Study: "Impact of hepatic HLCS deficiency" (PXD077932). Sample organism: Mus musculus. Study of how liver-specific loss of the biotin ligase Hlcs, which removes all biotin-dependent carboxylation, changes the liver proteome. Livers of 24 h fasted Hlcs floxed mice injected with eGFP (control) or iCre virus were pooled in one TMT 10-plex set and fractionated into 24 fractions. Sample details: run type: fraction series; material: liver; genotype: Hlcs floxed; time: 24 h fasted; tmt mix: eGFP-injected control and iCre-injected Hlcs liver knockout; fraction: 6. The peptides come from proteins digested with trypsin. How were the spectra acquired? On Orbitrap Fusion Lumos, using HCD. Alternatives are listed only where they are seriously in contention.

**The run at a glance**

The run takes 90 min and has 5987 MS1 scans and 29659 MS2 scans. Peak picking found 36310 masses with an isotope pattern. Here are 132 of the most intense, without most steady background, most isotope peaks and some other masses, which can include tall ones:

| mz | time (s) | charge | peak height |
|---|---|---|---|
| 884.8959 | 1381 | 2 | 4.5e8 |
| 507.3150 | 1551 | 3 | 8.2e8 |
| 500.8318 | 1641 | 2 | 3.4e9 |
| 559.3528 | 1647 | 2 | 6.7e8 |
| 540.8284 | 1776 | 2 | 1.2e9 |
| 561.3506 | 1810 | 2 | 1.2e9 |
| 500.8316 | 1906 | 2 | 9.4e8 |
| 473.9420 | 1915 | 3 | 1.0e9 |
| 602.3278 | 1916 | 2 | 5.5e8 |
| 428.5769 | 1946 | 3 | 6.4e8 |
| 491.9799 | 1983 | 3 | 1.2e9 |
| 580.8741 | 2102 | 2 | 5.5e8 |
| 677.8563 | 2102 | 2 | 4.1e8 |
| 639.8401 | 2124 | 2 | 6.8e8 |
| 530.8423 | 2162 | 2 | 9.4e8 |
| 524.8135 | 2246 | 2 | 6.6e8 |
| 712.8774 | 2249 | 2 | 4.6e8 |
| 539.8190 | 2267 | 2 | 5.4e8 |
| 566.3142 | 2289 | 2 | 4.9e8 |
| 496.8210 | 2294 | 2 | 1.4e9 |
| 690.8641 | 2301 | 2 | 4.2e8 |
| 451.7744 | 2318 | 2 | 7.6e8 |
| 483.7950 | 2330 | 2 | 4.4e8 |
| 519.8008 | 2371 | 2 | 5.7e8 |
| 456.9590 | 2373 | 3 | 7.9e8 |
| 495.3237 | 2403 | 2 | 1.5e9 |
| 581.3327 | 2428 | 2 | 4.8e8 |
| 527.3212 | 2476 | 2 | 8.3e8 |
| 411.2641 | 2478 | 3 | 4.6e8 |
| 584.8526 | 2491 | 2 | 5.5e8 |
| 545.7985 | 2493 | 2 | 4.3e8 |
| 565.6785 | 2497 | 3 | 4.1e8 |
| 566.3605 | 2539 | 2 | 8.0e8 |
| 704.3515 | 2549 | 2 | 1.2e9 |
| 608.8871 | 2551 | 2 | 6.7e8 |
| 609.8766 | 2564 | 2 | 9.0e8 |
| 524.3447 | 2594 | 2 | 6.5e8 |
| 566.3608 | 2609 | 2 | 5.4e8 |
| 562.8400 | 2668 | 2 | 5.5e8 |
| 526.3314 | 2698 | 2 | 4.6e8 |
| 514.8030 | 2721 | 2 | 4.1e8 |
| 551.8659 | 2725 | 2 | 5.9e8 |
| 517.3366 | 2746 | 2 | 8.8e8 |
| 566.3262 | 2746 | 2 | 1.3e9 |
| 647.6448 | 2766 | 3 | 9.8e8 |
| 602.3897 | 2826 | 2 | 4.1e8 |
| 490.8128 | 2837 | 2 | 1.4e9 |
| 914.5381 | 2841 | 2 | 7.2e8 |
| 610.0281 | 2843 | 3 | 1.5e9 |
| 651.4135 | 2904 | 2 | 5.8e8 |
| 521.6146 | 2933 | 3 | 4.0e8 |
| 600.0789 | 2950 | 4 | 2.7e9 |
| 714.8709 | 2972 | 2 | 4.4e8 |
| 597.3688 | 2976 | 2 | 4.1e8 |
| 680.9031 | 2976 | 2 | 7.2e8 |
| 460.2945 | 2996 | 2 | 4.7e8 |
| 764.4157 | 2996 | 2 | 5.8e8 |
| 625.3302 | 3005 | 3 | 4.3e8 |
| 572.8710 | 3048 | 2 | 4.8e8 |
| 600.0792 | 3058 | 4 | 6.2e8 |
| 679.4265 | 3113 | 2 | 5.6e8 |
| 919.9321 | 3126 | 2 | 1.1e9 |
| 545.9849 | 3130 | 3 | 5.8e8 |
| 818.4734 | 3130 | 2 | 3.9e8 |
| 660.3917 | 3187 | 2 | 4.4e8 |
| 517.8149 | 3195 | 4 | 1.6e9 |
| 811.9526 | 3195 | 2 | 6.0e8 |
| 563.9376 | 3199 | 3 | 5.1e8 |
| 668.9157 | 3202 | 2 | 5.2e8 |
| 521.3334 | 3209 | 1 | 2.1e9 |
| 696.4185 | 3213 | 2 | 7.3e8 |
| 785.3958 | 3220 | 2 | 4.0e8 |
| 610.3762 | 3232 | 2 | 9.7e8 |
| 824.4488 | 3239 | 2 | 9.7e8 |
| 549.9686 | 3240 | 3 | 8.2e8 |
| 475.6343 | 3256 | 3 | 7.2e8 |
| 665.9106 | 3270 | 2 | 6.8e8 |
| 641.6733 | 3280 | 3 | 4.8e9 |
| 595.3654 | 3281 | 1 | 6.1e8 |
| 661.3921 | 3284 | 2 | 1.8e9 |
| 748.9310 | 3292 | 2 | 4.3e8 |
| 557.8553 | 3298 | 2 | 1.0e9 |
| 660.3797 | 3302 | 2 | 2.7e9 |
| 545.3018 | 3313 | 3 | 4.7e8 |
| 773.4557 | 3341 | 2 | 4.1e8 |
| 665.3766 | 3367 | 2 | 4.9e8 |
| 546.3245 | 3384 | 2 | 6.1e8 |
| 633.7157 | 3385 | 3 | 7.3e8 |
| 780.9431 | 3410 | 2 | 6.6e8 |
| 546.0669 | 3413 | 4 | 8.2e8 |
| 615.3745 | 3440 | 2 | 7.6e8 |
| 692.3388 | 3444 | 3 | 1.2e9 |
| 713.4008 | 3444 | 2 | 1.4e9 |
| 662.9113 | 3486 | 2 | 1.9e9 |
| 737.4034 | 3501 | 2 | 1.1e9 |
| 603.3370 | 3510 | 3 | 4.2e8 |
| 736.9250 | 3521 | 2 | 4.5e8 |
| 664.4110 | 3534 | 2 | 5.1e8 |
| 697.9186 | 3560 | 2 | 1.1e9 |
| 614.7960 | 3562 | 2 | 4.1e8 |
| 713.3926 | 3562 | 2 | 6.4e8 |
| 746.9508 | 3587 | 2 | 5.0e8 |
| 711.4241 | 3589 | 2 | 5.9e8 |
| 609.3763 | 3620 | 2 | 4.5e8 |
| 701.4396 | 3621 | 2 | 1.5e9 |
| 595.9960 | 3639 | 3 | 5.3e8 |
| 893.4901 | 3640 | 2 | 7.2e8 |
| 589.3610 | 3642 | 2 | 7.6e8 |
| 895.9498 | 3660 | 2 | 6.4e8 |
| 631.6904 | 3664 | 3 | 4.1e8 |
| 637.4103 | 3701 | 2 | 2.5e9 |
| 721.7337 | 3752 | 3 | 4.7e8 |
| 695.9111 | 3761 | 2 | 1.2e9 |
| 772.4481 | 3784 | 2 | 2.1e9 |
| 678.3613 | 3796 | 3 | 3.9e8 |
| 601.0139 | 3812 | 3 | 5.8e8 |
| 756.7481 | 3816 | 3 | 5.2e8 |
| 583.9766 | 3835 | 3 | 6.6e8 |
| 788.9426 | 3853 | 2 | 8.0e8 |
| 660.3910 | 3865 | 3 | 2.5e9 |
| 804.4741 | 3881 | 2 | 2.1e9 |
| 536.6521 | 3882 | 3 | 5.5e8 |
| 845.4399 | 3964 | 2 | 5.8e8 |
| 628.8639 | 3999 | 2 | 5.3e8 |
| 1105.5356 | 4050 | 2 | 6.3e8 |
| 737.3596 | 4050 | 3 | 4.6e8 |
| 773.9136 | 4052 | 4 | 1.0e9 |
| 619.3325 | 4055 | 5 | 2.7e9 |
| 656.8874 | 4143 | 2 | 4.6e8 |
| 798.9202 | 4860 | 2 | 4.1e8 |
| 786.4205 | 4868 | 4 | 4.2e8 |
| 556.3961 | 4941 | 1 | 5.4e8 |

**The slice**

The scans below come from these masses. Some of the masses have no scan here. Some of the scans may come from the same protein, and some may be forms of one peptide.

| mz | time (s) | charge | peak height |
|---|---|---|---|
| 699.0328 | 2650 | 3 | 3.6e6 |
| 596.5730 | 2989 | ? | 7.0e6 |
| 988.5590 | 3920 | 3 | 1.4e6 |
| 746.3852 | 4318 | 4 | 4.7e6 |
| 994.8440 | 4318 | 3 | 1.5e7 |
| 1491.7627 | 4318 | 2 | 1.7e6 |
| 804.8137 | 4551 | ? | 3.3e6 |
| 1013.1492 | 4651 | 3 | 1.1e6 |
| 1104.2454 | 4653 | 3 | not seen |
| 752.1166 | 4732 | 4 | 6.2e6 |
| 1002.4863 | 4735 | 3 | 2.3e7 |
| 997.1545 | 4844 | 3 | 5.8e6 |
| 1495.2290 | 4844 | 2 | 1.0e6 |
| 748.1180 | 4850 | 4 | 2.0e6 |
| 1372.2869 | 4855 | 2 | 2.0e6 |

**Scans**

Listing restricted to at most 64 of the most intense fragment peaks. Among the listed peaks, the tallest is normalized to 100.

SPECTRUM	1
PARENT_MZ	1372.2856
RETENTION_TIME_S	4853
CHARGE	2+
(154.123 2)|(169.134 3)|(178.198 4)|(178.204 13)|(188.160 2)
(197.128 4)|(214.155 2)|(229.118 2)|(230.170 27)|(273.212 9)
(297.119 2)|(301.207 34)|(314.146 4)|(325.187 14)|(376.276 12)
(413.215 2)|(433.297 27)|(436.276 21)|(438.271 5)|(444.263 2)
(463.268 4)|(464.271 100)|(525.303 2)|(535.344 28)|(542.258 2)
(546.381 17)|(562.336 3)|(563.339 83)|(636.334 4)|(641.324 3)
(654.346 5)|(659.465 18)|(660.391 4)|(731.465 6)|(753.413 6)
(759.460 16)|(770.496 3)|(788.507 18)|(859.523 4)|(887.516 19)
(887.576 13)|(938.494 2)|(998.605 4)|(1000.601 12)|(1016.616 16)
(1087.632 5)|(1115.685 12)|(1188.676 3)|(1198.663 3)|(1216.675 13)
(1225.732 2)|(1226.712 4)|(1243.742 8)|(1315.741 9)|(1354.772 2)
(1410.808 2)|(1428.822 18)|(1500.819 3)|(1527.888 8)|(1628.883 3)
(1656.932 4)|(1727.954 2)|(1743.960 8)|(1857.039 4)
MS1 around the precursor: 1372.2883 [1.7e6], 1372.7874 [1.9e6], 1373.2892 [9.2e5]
Fragment ions: int VP-CO 169.134 | int VP 197.128 | int EV 229.118 | tag ion 230.170 | a1+ 273.212 | b1+ 301.207 | int GQQ 314.146 | int PVQ 325.187 | y1+ 376.276 | int VGQQ 413.215 | y2+ 433.297 | a2+ 436.276 | int PVQL 438.271 | b2+ 464.271 | int PVQLS 525.303 | a3+ 535.344 | y3+ 546.381 | b3+ 563.339 | int PVQLSE 654.346 | y4+ 659.465 | b4+ 660.391 | a5+ 731.465 | b5+ 759.460 | y5-H2O+ 770.496 | y5+ 788.507 | a6+ 859.523 | b6+ 887.516 | y6+ 887.576 | y7-H2O+ 998.605 | b7+ 1000.601 | y7+ 1016.616 | b8+ 1087.632 | y8+ 1115.685 | a9+ 1188.676 | b9-H2O+ 1198.663 | b9+ 1216.675 | y9-H2O+ 1225.732 | y9-NH3+ 1226.712 | y9+ 1243.742 | b10+ 1315.741 | y11-H2O+ 1410.808 | y11+ 1428.822 | b12+ 1500.819 | y12+ 1527.888 | b13+ 1628.883 | y13+ 1656.932 | b14+ 1727.954 | y14+ 1743.960 | y15+ 1857.039
Possible identities:
1. (tmt)-AYVPVQLSEVGQQVEVELLGK(tmt) 0.99
Source protein: Dimethylglycine dehydrogenase, mitochondrial (Dmgdh, Q9DBT9)

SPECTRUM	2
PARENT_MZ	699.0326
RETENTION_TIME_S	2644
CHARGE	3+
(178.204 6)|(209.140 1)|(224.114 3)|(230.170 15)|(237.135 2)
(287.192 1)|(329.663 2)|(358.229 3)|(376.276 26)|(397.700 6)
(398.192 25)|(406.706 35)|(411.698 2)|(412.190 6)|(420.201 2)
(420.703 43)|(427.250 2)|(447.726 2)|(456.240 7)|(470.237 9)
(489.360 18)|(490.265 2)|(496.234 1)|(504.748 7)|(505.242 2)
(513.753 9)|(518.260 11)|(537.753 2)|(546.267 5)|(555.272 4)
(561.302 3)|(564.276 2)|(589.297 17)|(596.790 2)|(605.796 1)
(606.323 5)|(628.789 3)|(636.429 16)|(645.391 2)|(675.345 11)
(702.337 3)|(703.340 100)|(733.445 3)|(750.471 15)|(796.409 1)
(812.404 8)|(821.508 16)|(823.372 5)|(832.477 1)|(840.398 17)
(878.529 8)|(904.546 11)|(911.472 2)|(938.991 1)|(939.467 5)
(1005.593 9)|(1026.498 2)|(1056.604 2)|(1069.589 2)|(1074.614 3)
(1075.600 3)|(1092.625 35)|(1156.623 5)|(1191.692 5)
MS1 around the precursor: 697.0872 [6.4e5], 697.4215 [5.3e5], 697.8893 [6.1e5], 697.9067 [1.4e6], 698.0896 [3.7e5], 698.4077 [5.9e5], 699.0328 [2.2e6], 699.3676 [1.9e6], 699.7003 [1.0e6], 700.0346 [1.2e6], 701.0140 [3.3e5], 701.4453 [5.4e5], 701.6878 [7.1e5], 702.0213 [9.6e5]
Fragment ions: int HV-CO 209.140 | tag ion 230.170 | int HV 237.135 | b1+ 287.192 | b2+ 358.229 | y1+ 376.276 | b6-H2O++ 411.698 | b6-NH3++ 412.190 | b6++ 420.703 | b7++ 470.237 | y2+ 489.360 | a3+ 490.265 | b8-H2O++ 504.748 | b8-NH3++ 505.242 | b8++ 513.753 | b3+ 518.260 | b9-H2O++ 555.272 | a4+ 561.302 | b9++ 564.276 | b4+ 589.297 | b10-H2O++ 628.789 | y3+ 636.429 | a5+ 675.345 | b5+ 703.340 | y4-NH3+ 733.445 | y4+ 750.471 | a6+ 812.404 | y5+ 821.508 | b6-NH3+ 823.372 | b6+ 840.398 | y6-CH4SO+ 904.546 | a7+ 911.472 | b7+ 939.467 | y7-CH4SO+ 1005.593 | b8+ 1026.498 | y7+ 1069.589 | y8-CH4SO+ 1092.625 | y8+ 1156.623 | y9-CH4SO+ 1191.692
Possible identities:
1. (tmt)-GAC(cam)ANHVSTM(ox)ANFLK(tmt) 0.99
Source protein: Drebrin-like protein (Dbnl, Q62418)

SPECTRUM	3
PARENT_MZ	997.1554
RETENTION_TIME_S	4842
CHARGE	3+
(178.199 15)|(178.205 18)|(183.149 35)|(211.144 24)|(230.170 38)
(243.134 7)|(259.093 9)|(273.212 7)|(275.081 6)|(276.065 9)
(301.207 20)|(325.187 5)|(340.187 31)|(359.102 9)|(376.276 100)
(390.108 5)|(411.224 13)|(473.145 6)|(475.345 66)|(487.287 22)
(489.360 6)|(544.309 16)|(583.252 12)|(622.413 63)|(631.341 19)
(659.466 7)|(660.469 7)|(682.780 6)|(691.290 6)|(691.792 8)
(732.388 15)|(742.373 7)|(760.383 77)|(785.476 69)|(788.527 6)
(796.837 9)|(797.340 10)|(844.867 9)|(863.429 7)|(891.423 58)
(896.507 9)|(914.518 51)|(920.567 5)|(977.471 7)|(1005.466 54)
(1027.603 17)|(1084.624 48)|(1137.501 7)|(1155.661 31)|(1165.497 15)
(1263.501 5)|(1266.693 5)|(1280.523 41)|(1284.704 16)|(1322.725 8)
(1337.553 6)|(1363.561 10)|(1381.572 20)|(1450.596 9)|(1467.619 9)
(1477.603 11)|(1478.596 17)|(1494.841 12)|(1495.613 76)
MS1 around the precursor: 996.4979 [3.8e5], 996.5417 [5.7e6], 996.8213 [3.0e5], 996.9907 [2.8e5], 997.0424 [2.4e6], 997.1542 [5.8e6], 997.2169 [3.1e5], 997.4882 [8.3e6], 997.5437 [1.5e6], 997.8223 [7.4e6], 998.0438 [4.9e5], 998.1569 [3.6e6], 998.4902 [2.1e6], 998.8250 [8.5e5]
Fragment ions: int PL-CO 183.149 | int PL 211.144 | tag ion 230.170 | int LE 243.134 | a1+ 273.212 | int NC(cam) 275.081 | int C(cam)D 276.065 | b1+ 301.207 | int NPL 325.187 | int PLE 340.187 | y1+ 376.276 | int NC(cam)D 390.108 | int PLEA 411.224 | y2+ 475.345 | b2+ 487.287 | b3+ 544.309 | y3+ 622.413 | b4+ 631.341 | a5+ 732.388 | b5-H2O+ 742.373 | b5+ 760.383 | y4+ 785.476 | a6+ 863.429 | b6+ 891.423 | y5-H2O+ 896.507 | y5+ 914.518 | a7+ 977.471 | b7+ 1005.466 | y6+ 1027.603 | y7+ 1084.624 | a8+ 1137.501 | y8+ 1155.661 | b8+ 1165.497 | b9-NH3+ 1263.501 | y9-H2O+ 1266.693 | b9+ 1280.523 | y9+ 1284.704 | b10-H2O+ 1363.561 | b10+ 1381.572 | a11+ 1467.619 | b11-H2O+ 1477.603 | b11-NH3+ 1478.596 | y11+ 1494.841 | b11+ 1495.613
Possible identities:
1. (tmt)-AWGSEMNC(cam)DTNPLEAGLEYFVK(tmt) 0.99
Source protein: Dimethylglycine dehydrogenase, mitochondrial (Dmgdh, Q9DBT9)

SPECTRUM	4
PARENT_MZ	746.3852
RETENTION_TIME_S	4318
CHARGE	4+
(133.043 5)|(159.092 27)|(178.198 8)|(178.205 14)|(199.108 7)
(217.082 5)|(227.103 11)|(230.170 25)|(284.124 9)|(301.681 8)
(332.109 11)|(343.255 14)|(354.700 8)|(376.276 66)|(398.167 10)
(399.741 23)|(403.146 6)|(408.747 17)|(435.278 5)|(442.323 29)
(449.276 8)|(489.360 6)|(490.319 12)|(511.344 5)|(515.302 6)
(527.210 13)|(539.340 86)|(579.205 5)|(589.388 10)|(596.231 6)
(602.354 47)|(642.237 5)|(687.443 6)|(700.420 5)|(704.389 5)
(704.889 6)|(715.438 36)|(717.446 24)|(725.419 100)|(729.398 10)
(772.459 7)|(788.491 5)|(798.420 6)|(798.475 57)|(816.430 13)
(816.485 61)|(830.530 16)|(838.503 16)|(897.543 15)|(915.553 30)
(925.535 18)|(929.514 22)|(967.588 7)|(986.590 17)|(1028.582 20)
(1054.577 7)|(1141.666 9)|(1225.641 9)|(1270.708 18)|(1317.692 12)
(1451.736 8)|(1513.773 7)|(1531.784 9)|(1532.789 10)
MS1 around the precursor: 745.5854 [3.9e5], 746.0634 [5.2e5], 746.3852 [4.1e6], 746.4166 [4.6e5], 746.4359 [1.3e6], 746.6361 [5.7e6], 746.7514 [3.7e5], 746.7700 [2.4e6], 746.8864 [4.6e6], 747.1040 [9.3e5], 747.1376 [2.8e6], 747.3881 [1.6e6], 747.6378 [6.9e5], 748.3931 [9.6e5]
Fragment ions: imm(C(cam)) 133.043 | imm(W) 159.092 | int PE-CO 199.108 | int TD 217.082 | int PE 227.103 | tag ion 230.170 | int PEG 284.124 | int TDD 332.109 | b1+ 343.255 | y3-NH3++ 354.700 | y1+ 376.276 | int PEGN 398.167 | int ATDD 403.146 | b2+ 442.323 | int PEGNE 527.210 | y2+ 539.340 | b3+ 602.354 | a4+ 687.443 | b4+ 715.438 | y3+ 725.419 | a5+ 788.491 | b5-H2O+ 798.475 | b5+ 816.485 | y4+ 838.503 | b6-H2O+ 897.543 | b6+ 915.553 | y5+ 925.535 | b7+ 986.590 | y6+ 1054.577 | y8+ 1225.641 | b10+ 1317.692 | y10+ 1451.736 | b12-H2O+ 1513.773 | b12+ 1531.784 | b12+ iso1 1532.789
Possible identities:
1. (tmt)-LVC(cam)LTVATDDVDPEGNESIWYK(tmt) 0.99
Source protein: Dimethylglycine dehydrogenase, mitochondrial (Dmgdh, Q9DBT9)
Probable second peptide in the scan: (tmt)-GLDVDSLVIEHIQVNK(tmt) [z=3] - y2+ 490.319 | b3+ 515.302 | y3+ 589.388 | y4+ 717.446 | b5+ 729.398 | b6+ 816.430 | y5+ 830.530 | b7+ 929.514 | y6+ 967.588 | b8+ 1028.582 | b9+ 1141.666 | b10+ 1270.708

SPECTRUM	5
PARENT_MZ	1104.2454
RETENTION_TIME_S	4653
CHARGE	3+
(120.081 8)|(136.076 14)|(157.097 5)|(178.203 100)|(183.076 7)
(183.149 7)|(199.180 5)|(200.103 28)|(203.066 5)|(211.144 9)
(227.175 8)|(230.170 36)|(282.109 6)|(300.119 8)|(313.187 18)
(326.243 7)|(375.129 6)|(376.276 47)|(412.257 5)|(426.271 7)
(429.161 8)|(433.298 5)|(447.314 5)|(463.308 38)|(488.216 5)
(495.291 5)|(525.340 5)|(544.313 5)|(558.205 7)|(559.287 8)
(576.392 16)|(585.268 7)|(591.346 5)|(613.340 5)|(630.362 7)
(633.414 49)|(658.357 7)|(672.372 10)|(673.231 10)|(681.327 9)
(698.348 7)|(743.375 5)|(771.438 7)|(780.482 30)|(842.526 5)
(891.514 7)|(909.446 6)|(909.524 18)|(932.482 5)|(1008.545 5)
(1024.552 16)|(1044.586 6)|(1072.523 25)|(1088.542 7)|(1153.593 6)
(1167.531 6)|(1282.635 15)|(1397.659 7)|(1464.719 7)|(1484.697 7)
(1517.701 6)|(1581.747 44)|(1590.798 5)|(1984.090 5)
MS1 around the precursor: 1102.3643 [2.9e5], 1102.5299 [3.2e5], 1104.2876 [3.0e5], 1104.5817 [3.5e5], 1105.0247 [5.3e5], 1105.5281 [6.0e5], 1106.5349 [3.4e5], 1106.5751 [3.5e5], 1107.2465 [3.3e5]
Fragment ions: imm(F) 120.081 | imm(Y) 136.076 | b2-NH3+ 183.076 | int PL-CO 183.149 | int IL-CO 199.180 | b2+ 200.103 | int SD 203.066 | int PL 211.144 | int IL 227.175 | tag ion 230.170 | int PSD-H2O 282.109 | int PSD 300.119 | b3+ 313.187 | int ILV 326.243 | y1+ 376.276 | b4+ 426.271 | int PSDE 429.161 | y2+ 463.308 | int PLIGN 495.291 | b5+ 525.340 | int PSDEE 558.205 | y3+ 576.392 | y4+ 633.414 | int PLIGNY 658.357 | int PSDEED 673.231 | y5+ 780.482 | y6-H2O+ 891.514 | y6+ 909.524 | y7+ 1024.552 | y8+ 1153.593 | y9+ 1282.635 | y10+ 1397.659 | y11+ 1484.697 | y12+ 1581.747
Possible identities:
1. AQILVLTYPLIGNYGIPSDEEDEFGLSK(tmt) 0.99
Source protein: Multifunctional protein CAD (Cad, B2RQC6)

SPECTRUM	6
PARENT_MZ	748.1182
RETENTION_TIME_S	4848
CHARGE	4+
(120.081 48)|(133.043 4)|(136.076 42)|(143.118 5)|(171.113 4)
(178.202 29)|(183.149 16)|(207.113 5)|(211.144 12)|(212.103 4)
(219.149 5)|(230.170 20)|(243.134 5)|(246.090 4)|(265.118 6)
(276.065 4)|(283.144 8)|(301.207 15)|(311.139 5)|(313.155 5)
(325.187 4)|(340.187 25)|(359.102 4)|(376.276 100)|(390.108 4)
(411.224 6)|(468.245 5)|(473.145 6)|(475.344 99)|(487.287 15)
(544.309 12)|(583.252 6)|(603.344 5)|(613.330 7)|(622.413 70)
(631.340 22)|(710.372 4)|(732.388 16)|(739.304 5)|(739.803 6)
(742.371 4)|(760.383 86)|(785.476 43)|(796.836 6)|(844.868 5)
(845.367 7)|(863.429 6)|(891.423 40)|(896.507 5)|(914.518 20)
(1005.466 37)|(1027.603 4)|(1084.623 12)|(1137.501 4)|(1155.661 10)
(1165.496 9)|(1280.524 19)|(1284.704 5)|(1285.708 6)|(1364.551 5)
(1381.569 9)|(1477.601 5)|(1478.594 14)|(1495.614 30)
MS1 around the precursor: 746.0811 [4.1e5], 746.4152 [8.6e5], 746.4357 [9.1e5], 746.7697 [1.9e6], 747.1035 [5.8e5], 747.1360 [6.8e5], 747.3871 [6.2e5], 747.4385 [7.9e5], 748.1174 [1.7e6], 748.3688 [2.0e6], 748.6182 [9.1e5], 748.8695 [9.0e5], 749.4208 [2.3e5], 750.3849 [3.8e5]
Same neutral mass as scan 3, in a different charge state and at about the same time. Shared peaks include that scan's y2+, y3+, y4+, y5+, y6+, y7+, y8+ and y9+.
Fragment ions: imm(F) 120.081 | imm(C(cam)) 133.043 | imm(Y) 136.076 | int GL-CO 143.118 | int GL 171.113 | int PL-CO 183.149 | int PL 211.144 | int NP 212.103 | tag ion 230.170 | int LE 243.134 | int MN 246.090 | int C(cam)D 276.065 | int YF-CO 283.144 | b1+ 301.207 | int YF 311.139 | int NPL 325.187 | int PLE 340.187 | y1+ 376.276 | int NC(cam)D 390.108 | int PLEA 411.224 | int PLEAG 468.245 | y2+ 475.344 | b2+ 487.287 | b3+ 544.309 | a4+ 603.344 | b4-H2O+ 613.330 | y3+ 622.413 | b4+ 631.340 | a5+ 732.388 | b5-H2O+ 742.371 | b5+ 760.383 | y4+ 785.476 | a6+ 863.429 | b6+ 891.423 | y5-H2O+ 896.507 | y5+ 914.518 | b7+ 1005.466 | y6+ 1027.603 | y7+ 1084.623 | a8+ 1137.501 | y8+ 1155.661 | b8+ 1165.496 | b9+ 1280.524 | y9+ 1284.704 | y9+ iso1 1285.708 | b10-NH3+ 1364.551 | b10+ 1381.569 | b11-H2O+ 1477.601 | b11-NH3+ 1478.594 | b11+ 1495.614
Possible identities:
1. (tmt)-AWGSEMNC(cam)DTNPLEAGLEYFVK(tmt) 0.99
Source protein: Dimethylglycine dehydrogenase, mitochondrial (Dmgdh, Q9DBT9)

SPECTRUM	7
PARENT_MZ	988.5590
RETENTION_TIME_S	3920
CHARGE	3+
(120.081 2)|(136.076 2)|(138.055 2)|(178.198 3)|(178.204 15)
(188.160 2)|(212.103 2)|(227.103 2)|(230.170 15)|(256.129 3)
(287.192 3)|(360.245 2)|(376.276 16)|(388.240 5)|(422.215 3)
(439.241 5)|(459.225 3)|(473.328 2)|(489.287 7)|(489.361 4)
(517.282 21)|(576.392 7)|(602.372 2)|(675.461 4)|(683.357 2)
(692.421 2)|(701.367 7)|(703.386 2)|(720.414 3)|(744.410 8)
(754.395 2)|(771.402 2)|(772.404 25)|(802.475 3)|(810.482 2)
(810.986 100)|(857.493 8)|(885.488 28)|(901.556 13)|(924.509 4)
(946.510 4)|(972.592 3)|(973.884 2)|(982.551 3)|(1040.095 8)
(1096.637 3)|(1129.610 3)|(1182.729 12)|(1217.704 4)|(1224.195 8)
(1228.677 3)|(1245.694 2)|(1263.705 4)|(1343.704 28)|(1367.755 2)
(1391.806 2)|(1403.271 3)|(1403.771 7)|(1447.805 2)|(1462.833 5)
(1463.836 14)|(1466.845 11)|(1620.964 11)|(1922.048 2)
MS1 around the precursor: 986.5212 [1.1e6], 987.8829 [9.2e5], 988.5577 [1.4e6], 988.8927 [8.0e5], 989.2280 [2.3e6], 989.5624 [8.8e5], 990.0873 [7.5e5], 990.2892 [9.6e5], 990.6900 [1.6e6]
Fragment ions: imm(F) 120.081 | int PN 212.103 | int EP 227.103 | tag ion 230.170 | int PSA 256.129 | b1+ 287.192 | a2+ 360.245 | y1+ 376.276 | b2+ 388.240 | int PNAR 439.241 | int PFVD 459.225 | a3+ 489.287 | y2+ 489.361 | b3+ 517.282 | y3+ 576.392 | y4+ 675.461 | b5-H2O+ 683.357 | b5+ 701.367 | a6+ 744.410 | b6-H2O+ 754.395 | b6+ 772.404 | y13-NH3++ 802.475 | y13++ 810.986 | a7+ 857.493 | b7+ 885.488 | y6+ 901.556 | y7+ 972.592 | y17++ 1040.095 | y18++ 1096.637 | b9+ 1129.610 | y9+ 1182.729 | y21++ 1224.195 | b10+ 1228.677 | b11+ 1343.704 | y13+ 1620.964
Possible identities:
1. (tmt)-GTEPSALPFVDPNARPLAPEVSIK(tmt) 0.99
Source protein: Multifunctional protein CAD (Cad, B2RQC6)

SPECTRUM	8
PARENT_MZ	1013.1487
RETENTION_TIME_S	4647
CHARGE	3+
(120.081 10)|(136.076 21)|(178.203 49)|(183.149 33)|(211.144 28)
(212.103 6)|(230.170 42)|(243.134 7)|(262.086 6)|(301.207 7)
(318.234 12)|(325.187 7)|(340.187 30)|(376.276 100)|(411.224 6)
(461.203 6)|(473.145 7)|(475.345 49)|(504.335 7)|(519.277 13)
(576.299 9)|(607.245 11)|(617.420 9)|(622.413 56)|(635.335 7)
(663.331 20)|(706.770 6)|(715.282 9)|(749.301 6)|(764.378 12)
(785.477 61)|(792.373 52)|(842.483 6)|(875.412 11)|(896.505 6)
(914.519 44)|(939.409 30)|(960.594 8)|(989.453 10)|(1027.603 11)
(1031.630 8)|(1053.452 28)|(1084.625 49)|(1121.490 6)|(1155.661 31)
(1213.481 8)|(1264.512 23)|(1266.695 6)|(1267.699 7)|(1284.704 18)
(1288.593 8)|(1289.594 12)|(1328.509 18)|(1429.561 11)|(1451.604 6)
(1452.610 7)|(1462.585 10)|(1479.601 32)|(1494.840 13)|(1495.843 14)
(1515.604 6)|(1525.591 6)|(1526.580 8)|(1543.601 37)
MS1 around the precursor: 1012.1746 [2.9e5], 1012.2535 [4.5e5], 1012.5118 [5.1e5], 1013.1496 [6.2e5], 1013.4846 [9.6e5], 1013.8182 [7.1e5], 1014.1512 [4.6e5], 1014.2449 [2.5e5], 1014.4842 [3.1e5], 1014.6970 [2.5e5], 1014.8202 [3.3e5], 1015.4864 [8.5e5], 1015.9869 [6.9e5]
Against scan 3, this peptide measures about 47.98 Da heavier. The peaks in common include that scan's y3+, y4+, y5+, y6+, y7+, y8+, y9+ and y11+. Shifted by that mass: scan 3's b6+ to 939.409, b7+ to 1053.452, b8+ to 1213.481, b9+ to 1328.509, b10+ to 1429.561.
Fragment ions: imm(F) 120.081 | imm(Y) 136.076 | int PL-CO 183.149 | int PL 211.144 | int NP 212.103 | tag ion 230.170 | int LE 243.134 | int M(ox)N 262.086 | b1+ 301.207 | int NPL 325.187 | int PLE 340.187 | y1+ 376.276 | int PLEA 411.224 | y2+ 475.345 | b2+ 519.277 | b3+ 576.299 | y3+ 622.413 | a4+ 635.335 | b4+ 663.331 | a5+ 764.378 | y4+ 785.477 | b5+ 792.373 | b6-CH4SO+ 875.412 | y5-H2O+ 896.505 | y5+ 914.519 | b6+ 939.409 | b7-CH4SO+ 989.453 | y6+ 1027.603 | b7+ 1053.452 | y7+ 1084.625 | y8+ 1155.661 | b8+ 1213.481 | b9-CH4SO+ 1264.512 | y9-H2O+ 1266.695 | y9-H2O+ iso1 1267.699 | y9+ 1284.704 | b9+ 1328.509 | b10+ 1429.561 | b11-CH4SO+ 1479.601 | y11+ 1494.840 | y11+ iso1 1495.843 | a11+ 1515.604 | b11-H2O+ 1525.591 | b11-NH3+ 1526.580 | b11+ 1543.601
Possible identities:
1. (tmt)-AW(diox)GSEM(ox)NC(cam)DTNPLEAGLEYFVK(tmt) 0.90
Source protein: Dimethylglycine dehydrogenase, mitochondrial (Dmgdh, Q9DBT9)

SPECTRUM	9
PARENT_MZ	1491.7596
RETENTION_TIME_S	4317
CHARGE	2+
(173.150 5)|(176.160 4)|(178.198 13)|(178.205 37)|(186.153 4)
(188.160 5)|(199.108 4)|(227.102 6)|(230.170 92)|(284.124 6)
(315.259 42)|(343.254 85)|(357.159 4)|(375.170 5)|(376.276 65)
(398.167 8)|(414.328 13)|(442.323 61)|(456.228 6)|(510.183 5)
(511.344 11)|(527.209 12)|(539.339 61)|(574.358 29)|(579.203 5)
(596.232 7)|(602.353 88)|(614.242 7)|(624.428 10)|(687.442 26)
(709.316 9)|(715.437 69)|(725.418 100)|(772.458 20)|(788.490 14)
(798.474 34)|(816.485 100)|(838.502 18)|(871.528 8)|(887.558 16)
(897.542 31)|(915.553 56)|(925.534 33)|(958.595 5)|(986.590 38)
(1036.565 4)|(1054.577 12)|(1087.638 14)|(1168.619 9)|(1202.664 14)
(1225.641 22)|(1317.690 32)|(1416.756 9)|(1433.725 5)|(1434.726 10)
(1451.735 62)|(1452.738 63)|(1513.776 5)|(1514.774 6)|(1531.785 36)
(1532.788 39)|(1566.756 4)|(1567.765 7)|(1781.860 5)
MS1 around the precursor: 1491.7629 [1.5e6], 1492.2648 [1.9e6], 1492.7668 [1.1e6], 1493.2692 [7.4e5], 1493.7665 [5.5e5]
The same neutral mass as scan 4, at another charge and at about the same time. Recurring here: that scan's y1+, y2+, y3+, y4+, y5+, y6+, y8+ and y10+.
Fragment ions: int PE-CO 199.108 | int PE 227.102 | tag ion 230.170 | int PEG 284.124 | a1+ 315.259 | b1+ 343.254 | int C(cam)LT-H2O 357.159 | int C(cam)LT 375.170 | y1+ 376.276 | int PEGN 398.167 | a2+ 414.328 | b2+ 442.323 | int PEGNE 527.209 | y2+ 539.339 | a3+ 574.358 | b3+ 602.353 | int PEGNES 614.242 | a4+ 687.442 | b4+ 715.437 | y3+ 725.418 | a5+ 788.490 | b5-H2O+ 798.474 | b5+ 816.485 | y4+ 838.502 | a6+ 887.558 | b6-H2O+ 897.542 | b6+ 915.553 | y5+ 925.534 | a7+ 958.595 | b7+ 986.590 | y6-H2O+ 1036.565 | y6+ 1054.577 | b8+ 1087.638 | y7+ 1168.619 | b9+ 1202.664 | y8+ 1225.641 | b10+ 1317.690 | b11+ 1416.756 | y10-H2O+ 1433.725 | y10+ 1451.735 | y10+ iso1 1452.738 | b12-H2O+ 1513.776 | b12-H2O+ iso1 1514.774 | b12+ 1531.785 | b12+ iso1 1532.788 | y11+ 1566.756 | y11+ iso1 1567.765
Possible identities:
1. (tmt)-LVC(cam)LTVATDDVDPEGNESIWYK(tmt) 0.99
Source protein: Dimethylglycine dehydrogenase, mitochondrial (Dmgdh, Q9DBT9)

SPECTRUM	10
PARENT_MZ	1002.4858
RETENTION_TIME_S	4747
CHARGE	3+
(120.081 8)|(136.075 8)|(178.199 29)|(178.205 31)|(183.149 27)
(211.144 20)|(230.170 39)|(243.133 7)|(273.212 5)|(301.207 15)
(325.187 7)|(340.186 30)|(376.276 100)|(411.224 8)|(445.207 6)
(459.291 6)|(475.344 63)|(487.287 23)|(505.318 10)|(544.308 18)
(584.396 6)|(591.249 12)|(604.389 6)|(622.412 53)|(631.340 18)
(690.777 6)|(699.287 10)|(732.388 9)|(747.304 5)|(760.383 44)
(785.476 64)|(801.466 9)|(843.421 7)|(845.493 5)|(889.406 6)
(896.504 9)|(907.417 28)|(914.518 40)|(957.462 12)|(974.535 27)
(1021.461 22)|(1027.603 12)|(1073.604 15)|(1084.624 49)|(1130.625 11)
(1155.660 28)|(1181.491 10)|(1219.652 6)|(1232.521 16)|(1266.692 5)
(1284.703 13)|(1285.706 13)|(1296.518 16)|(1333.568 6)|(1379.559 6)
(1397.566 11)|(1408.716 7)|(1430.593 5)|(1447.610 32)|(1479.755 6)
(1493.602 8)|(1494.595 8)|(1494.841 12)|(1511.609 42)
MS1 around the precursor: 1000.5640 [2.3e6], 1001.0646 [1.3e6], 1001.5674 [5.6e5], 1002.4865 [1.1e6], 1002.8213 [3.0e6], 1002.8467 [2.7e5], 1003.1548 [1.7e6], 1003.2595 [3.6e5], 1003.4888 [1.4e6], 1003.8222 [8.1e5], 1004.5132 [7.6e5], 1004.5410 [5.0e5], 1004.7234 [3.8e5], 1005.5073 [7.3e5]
Relative to scan 3, this peptide measures about 15.99 Da heavier. The peaks in common include scan 3's y3+, y4+, y5+, y6+, y7+, y8+, y9+ and y11+. Moved by the same mass: that scan's b6+ to 907.417, b7+ to 1021.461, b8+ to 1181.491, b9+ to 1296.518, b10+ to 1397.566.
Fragment ions: imm(F) 120.081 | imm(Y) 136.075 | int PL-CO 183.149 | int PL 211.144 | tag ion 230.170 | int LE 243.133 | a1+ 273.212 | b1+ 301.207 | int NPL 325.187 | int PLE 340.186 | y1+ 376.276 | int PLEA 411.224 | a2+ 459.291 | y2+ 475.344 | b2+ 487.287 | b3+ 544.308 | y3+ 622.412 | b4+ 631.340 | a5+ 732.388 | b5+ 760.383 | y4+ 785.476 | b6-CH4SO+ 843.421 | b6-H2O+ 889.406 | y5-H2O+ 896.504 | b6+ 907.417 | y5+ 914.518 | b7-CH4SO+ 957.462 | b7+ 1021.461 | y6+ 1027.603 | y7+ 1084.624 | y8+ 1155.660 | b8+ 1181.491 | b9-CH4SO+ 1232.521 | y9-H2O+ 1266.692 | y9+ 1284.703 | y9+ iso1 1285.706 | b9+ 1296.518 | b10-CH4SO+ 1333.568 | b10-H2O+ 1379.559 | b10+ 1397.566 | b11-CH4SO+ 1447.610 | b11-H2O+ 1493.602 | b11-NH3+ 1494.595 | y11+ 1494.841 | b11+ 1511.609
Possible identities:
1. (tmt)-AWGSEM(ox)NC(cam)DTNPLEAGLEYFVK(tmt) 0.99
Source protein: Dimethylglycine dehydrogenase, mitochondrial (Dmgdh, Q9DBT9)

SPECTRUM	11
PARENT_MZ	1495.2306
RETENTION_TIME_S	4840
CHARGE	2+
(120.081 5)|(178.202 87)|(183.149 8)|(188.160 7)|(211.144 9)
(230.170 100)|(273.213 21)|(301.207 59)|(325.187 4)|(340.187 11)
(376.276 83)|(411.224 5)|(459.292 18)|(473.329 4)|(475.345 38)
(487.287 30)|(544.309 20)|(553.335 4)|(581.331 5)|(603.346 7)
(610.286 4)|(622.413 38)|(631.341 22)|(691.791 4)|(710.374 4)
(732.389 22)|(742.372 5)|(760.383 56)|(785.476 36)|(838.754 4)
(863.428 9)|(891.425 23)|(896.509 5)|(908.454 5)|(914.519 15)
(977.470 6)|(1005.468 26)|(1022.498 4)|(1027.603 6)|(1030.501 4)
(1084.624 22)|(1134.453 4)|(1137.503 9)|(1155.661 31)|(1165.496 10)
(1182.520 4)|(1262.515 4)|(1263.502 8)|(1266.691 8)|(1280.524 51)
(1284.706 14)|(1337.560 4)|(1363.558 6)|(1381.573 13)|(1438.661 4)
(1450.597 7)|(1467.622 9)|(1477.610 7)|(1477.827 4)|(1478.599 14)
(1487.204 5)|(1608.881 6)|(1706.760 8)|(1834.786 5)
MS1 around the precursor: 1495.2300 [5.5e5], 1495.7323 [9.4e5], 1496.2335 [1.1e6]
Same neutral mass as scan 3, at another charge and at about the same time. Shared peaks include scan 3's y2+, y3+, y4+, y5+, y6+, y7+, y8+ and y9+.
Fragment ions: imm(F) 120.081 | int PL-CO 183.149 | int PL 211.144 | tag ion 230.170 | a1+ 273.213 | b1+ 301.207 | int NPL 325.187 | int PLE 340.187 | y1+ 376.276 | int PLEA 411.224 | a2+ 459.292 | y2+ 475.345 | b2+ 487.287 | b3+ 544.309 | int PLEAGL 581.331 | a4+ 603.346 | y3+ 622.413 | b4+ 631.341 | a5+ 732.389 | b5-H2O+ 742.372 | b5+ 760.383 | y4+ 785.476 | a6+ 863.428 | b6+ 891.425 | y5-H2O+ 896.509 | y5+ 914.519 | a7+ 977.470 | b7+ 1005.468 | y6+ 1027.603 | y7+ 1084.624 | a8+ 1137.503 | y8+ 1155.661 | b8+ 1165.496 | b9-H2O+ 1262.515 | b9-NH3+ 1263.502 | y9-H2O+ 1266.691 | b9+ 1280.524 | y9+ 1284.706 | b10-H2O+ 1363.558 | b10+ 1381.573 | b11-H2O+ 1477.610 | y11-NH3+ 1477.827 | b11-NH3+ 1478.599 | y12+ 1608.881 | b14+ 1834.786
Possible identities:
1. (tmt)-AWGSEMNC(cam)DTNPLEAGLEYFVK(tmt) 0.99
Source protein: Dimethylglycine dehydrogenase, mitochondrial (Dmgdh, Q9DBT9)

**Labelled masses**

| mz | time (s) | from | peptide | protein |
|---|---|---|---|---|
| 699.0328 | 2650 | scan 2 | (tmt)-GAC(cam)ANHVSTM(ox)ANFLK(tmt) | Dbnl |
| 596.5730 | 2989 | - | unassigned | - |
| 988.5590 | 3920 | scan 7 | (tmt)-GTEPSALPFVDPNARPLAPEVSIK(tmt) | Cad |
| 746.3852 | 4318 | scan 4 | (tmt)-LVC(cam)LTVATDDVDPEGNESIWYK(tmt) | Dmgdh |
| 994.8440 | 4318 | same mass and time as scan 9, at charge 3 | (tmt)-LVC(cam)LTVATDDVDPEGNESIWYK(tmt) | Dmgdh |
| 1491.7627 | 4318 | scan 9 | (tmt)-LVC(cam)LTVATDDVDPEGNESIWYK(tmt) | Dmgdh |
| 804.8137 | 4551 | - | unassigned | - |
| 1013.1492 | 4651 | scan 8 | (tmt)-AW(diox)GSEM(ox)NC(cam)DTNPLEAGLEYFVK(tmt) | Dmgdh |
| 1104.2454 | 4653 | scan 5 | AQILVLTYPLIGNYGIPSDEEDEFGLSK(tmt) | Cad |
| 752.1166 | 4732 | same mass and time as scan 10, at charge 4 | (tmt)-AWGSEM(ox)NC(cam)DTNPLEAGLEYFVK(tmt) | Dmgdh |
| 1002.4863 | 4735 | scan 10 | (tmt)-AWGSEM(ox)NC(cam)DTNPLEAGLEYFVK(tmt) | Dmgdh |
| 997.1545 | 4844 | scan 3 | (tmt)-AWGSEMNC(cam)DTNPLEAGLEYFVK(tmt) | Dmgdh |
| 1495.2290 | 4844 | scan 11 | (tmt)-AWGSEMNC(cam)DTNPLEAGLEYFVK(tmt) | Dmgdh |
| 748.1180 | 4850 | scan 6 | (tmt)-AWGSEMNC(cam)DTNPLEAGLEYFVK(tmt) | Dmgdh |
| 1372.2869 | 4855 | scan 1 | (tmt)-AYVPVQLSEVGQQVEVELLGK(tmt) | Dmgdh |

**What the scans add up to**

- Scans 1, 3, 4, 6, 8, 9, 10 and 11: 3 peptides of Dimethylglycine dehydrogenase, mitochondrial (Dmgdh, Q9DBT9). These scans cover residues 719-740, 765-786 and 809-829 of its 869 residues.
- Scans 5 and 7: 2 peptides of Multifunctional protein CAD (Cad, B2RQC6). These scans cover residues 47-74 and 142-165 of its 2225 residues.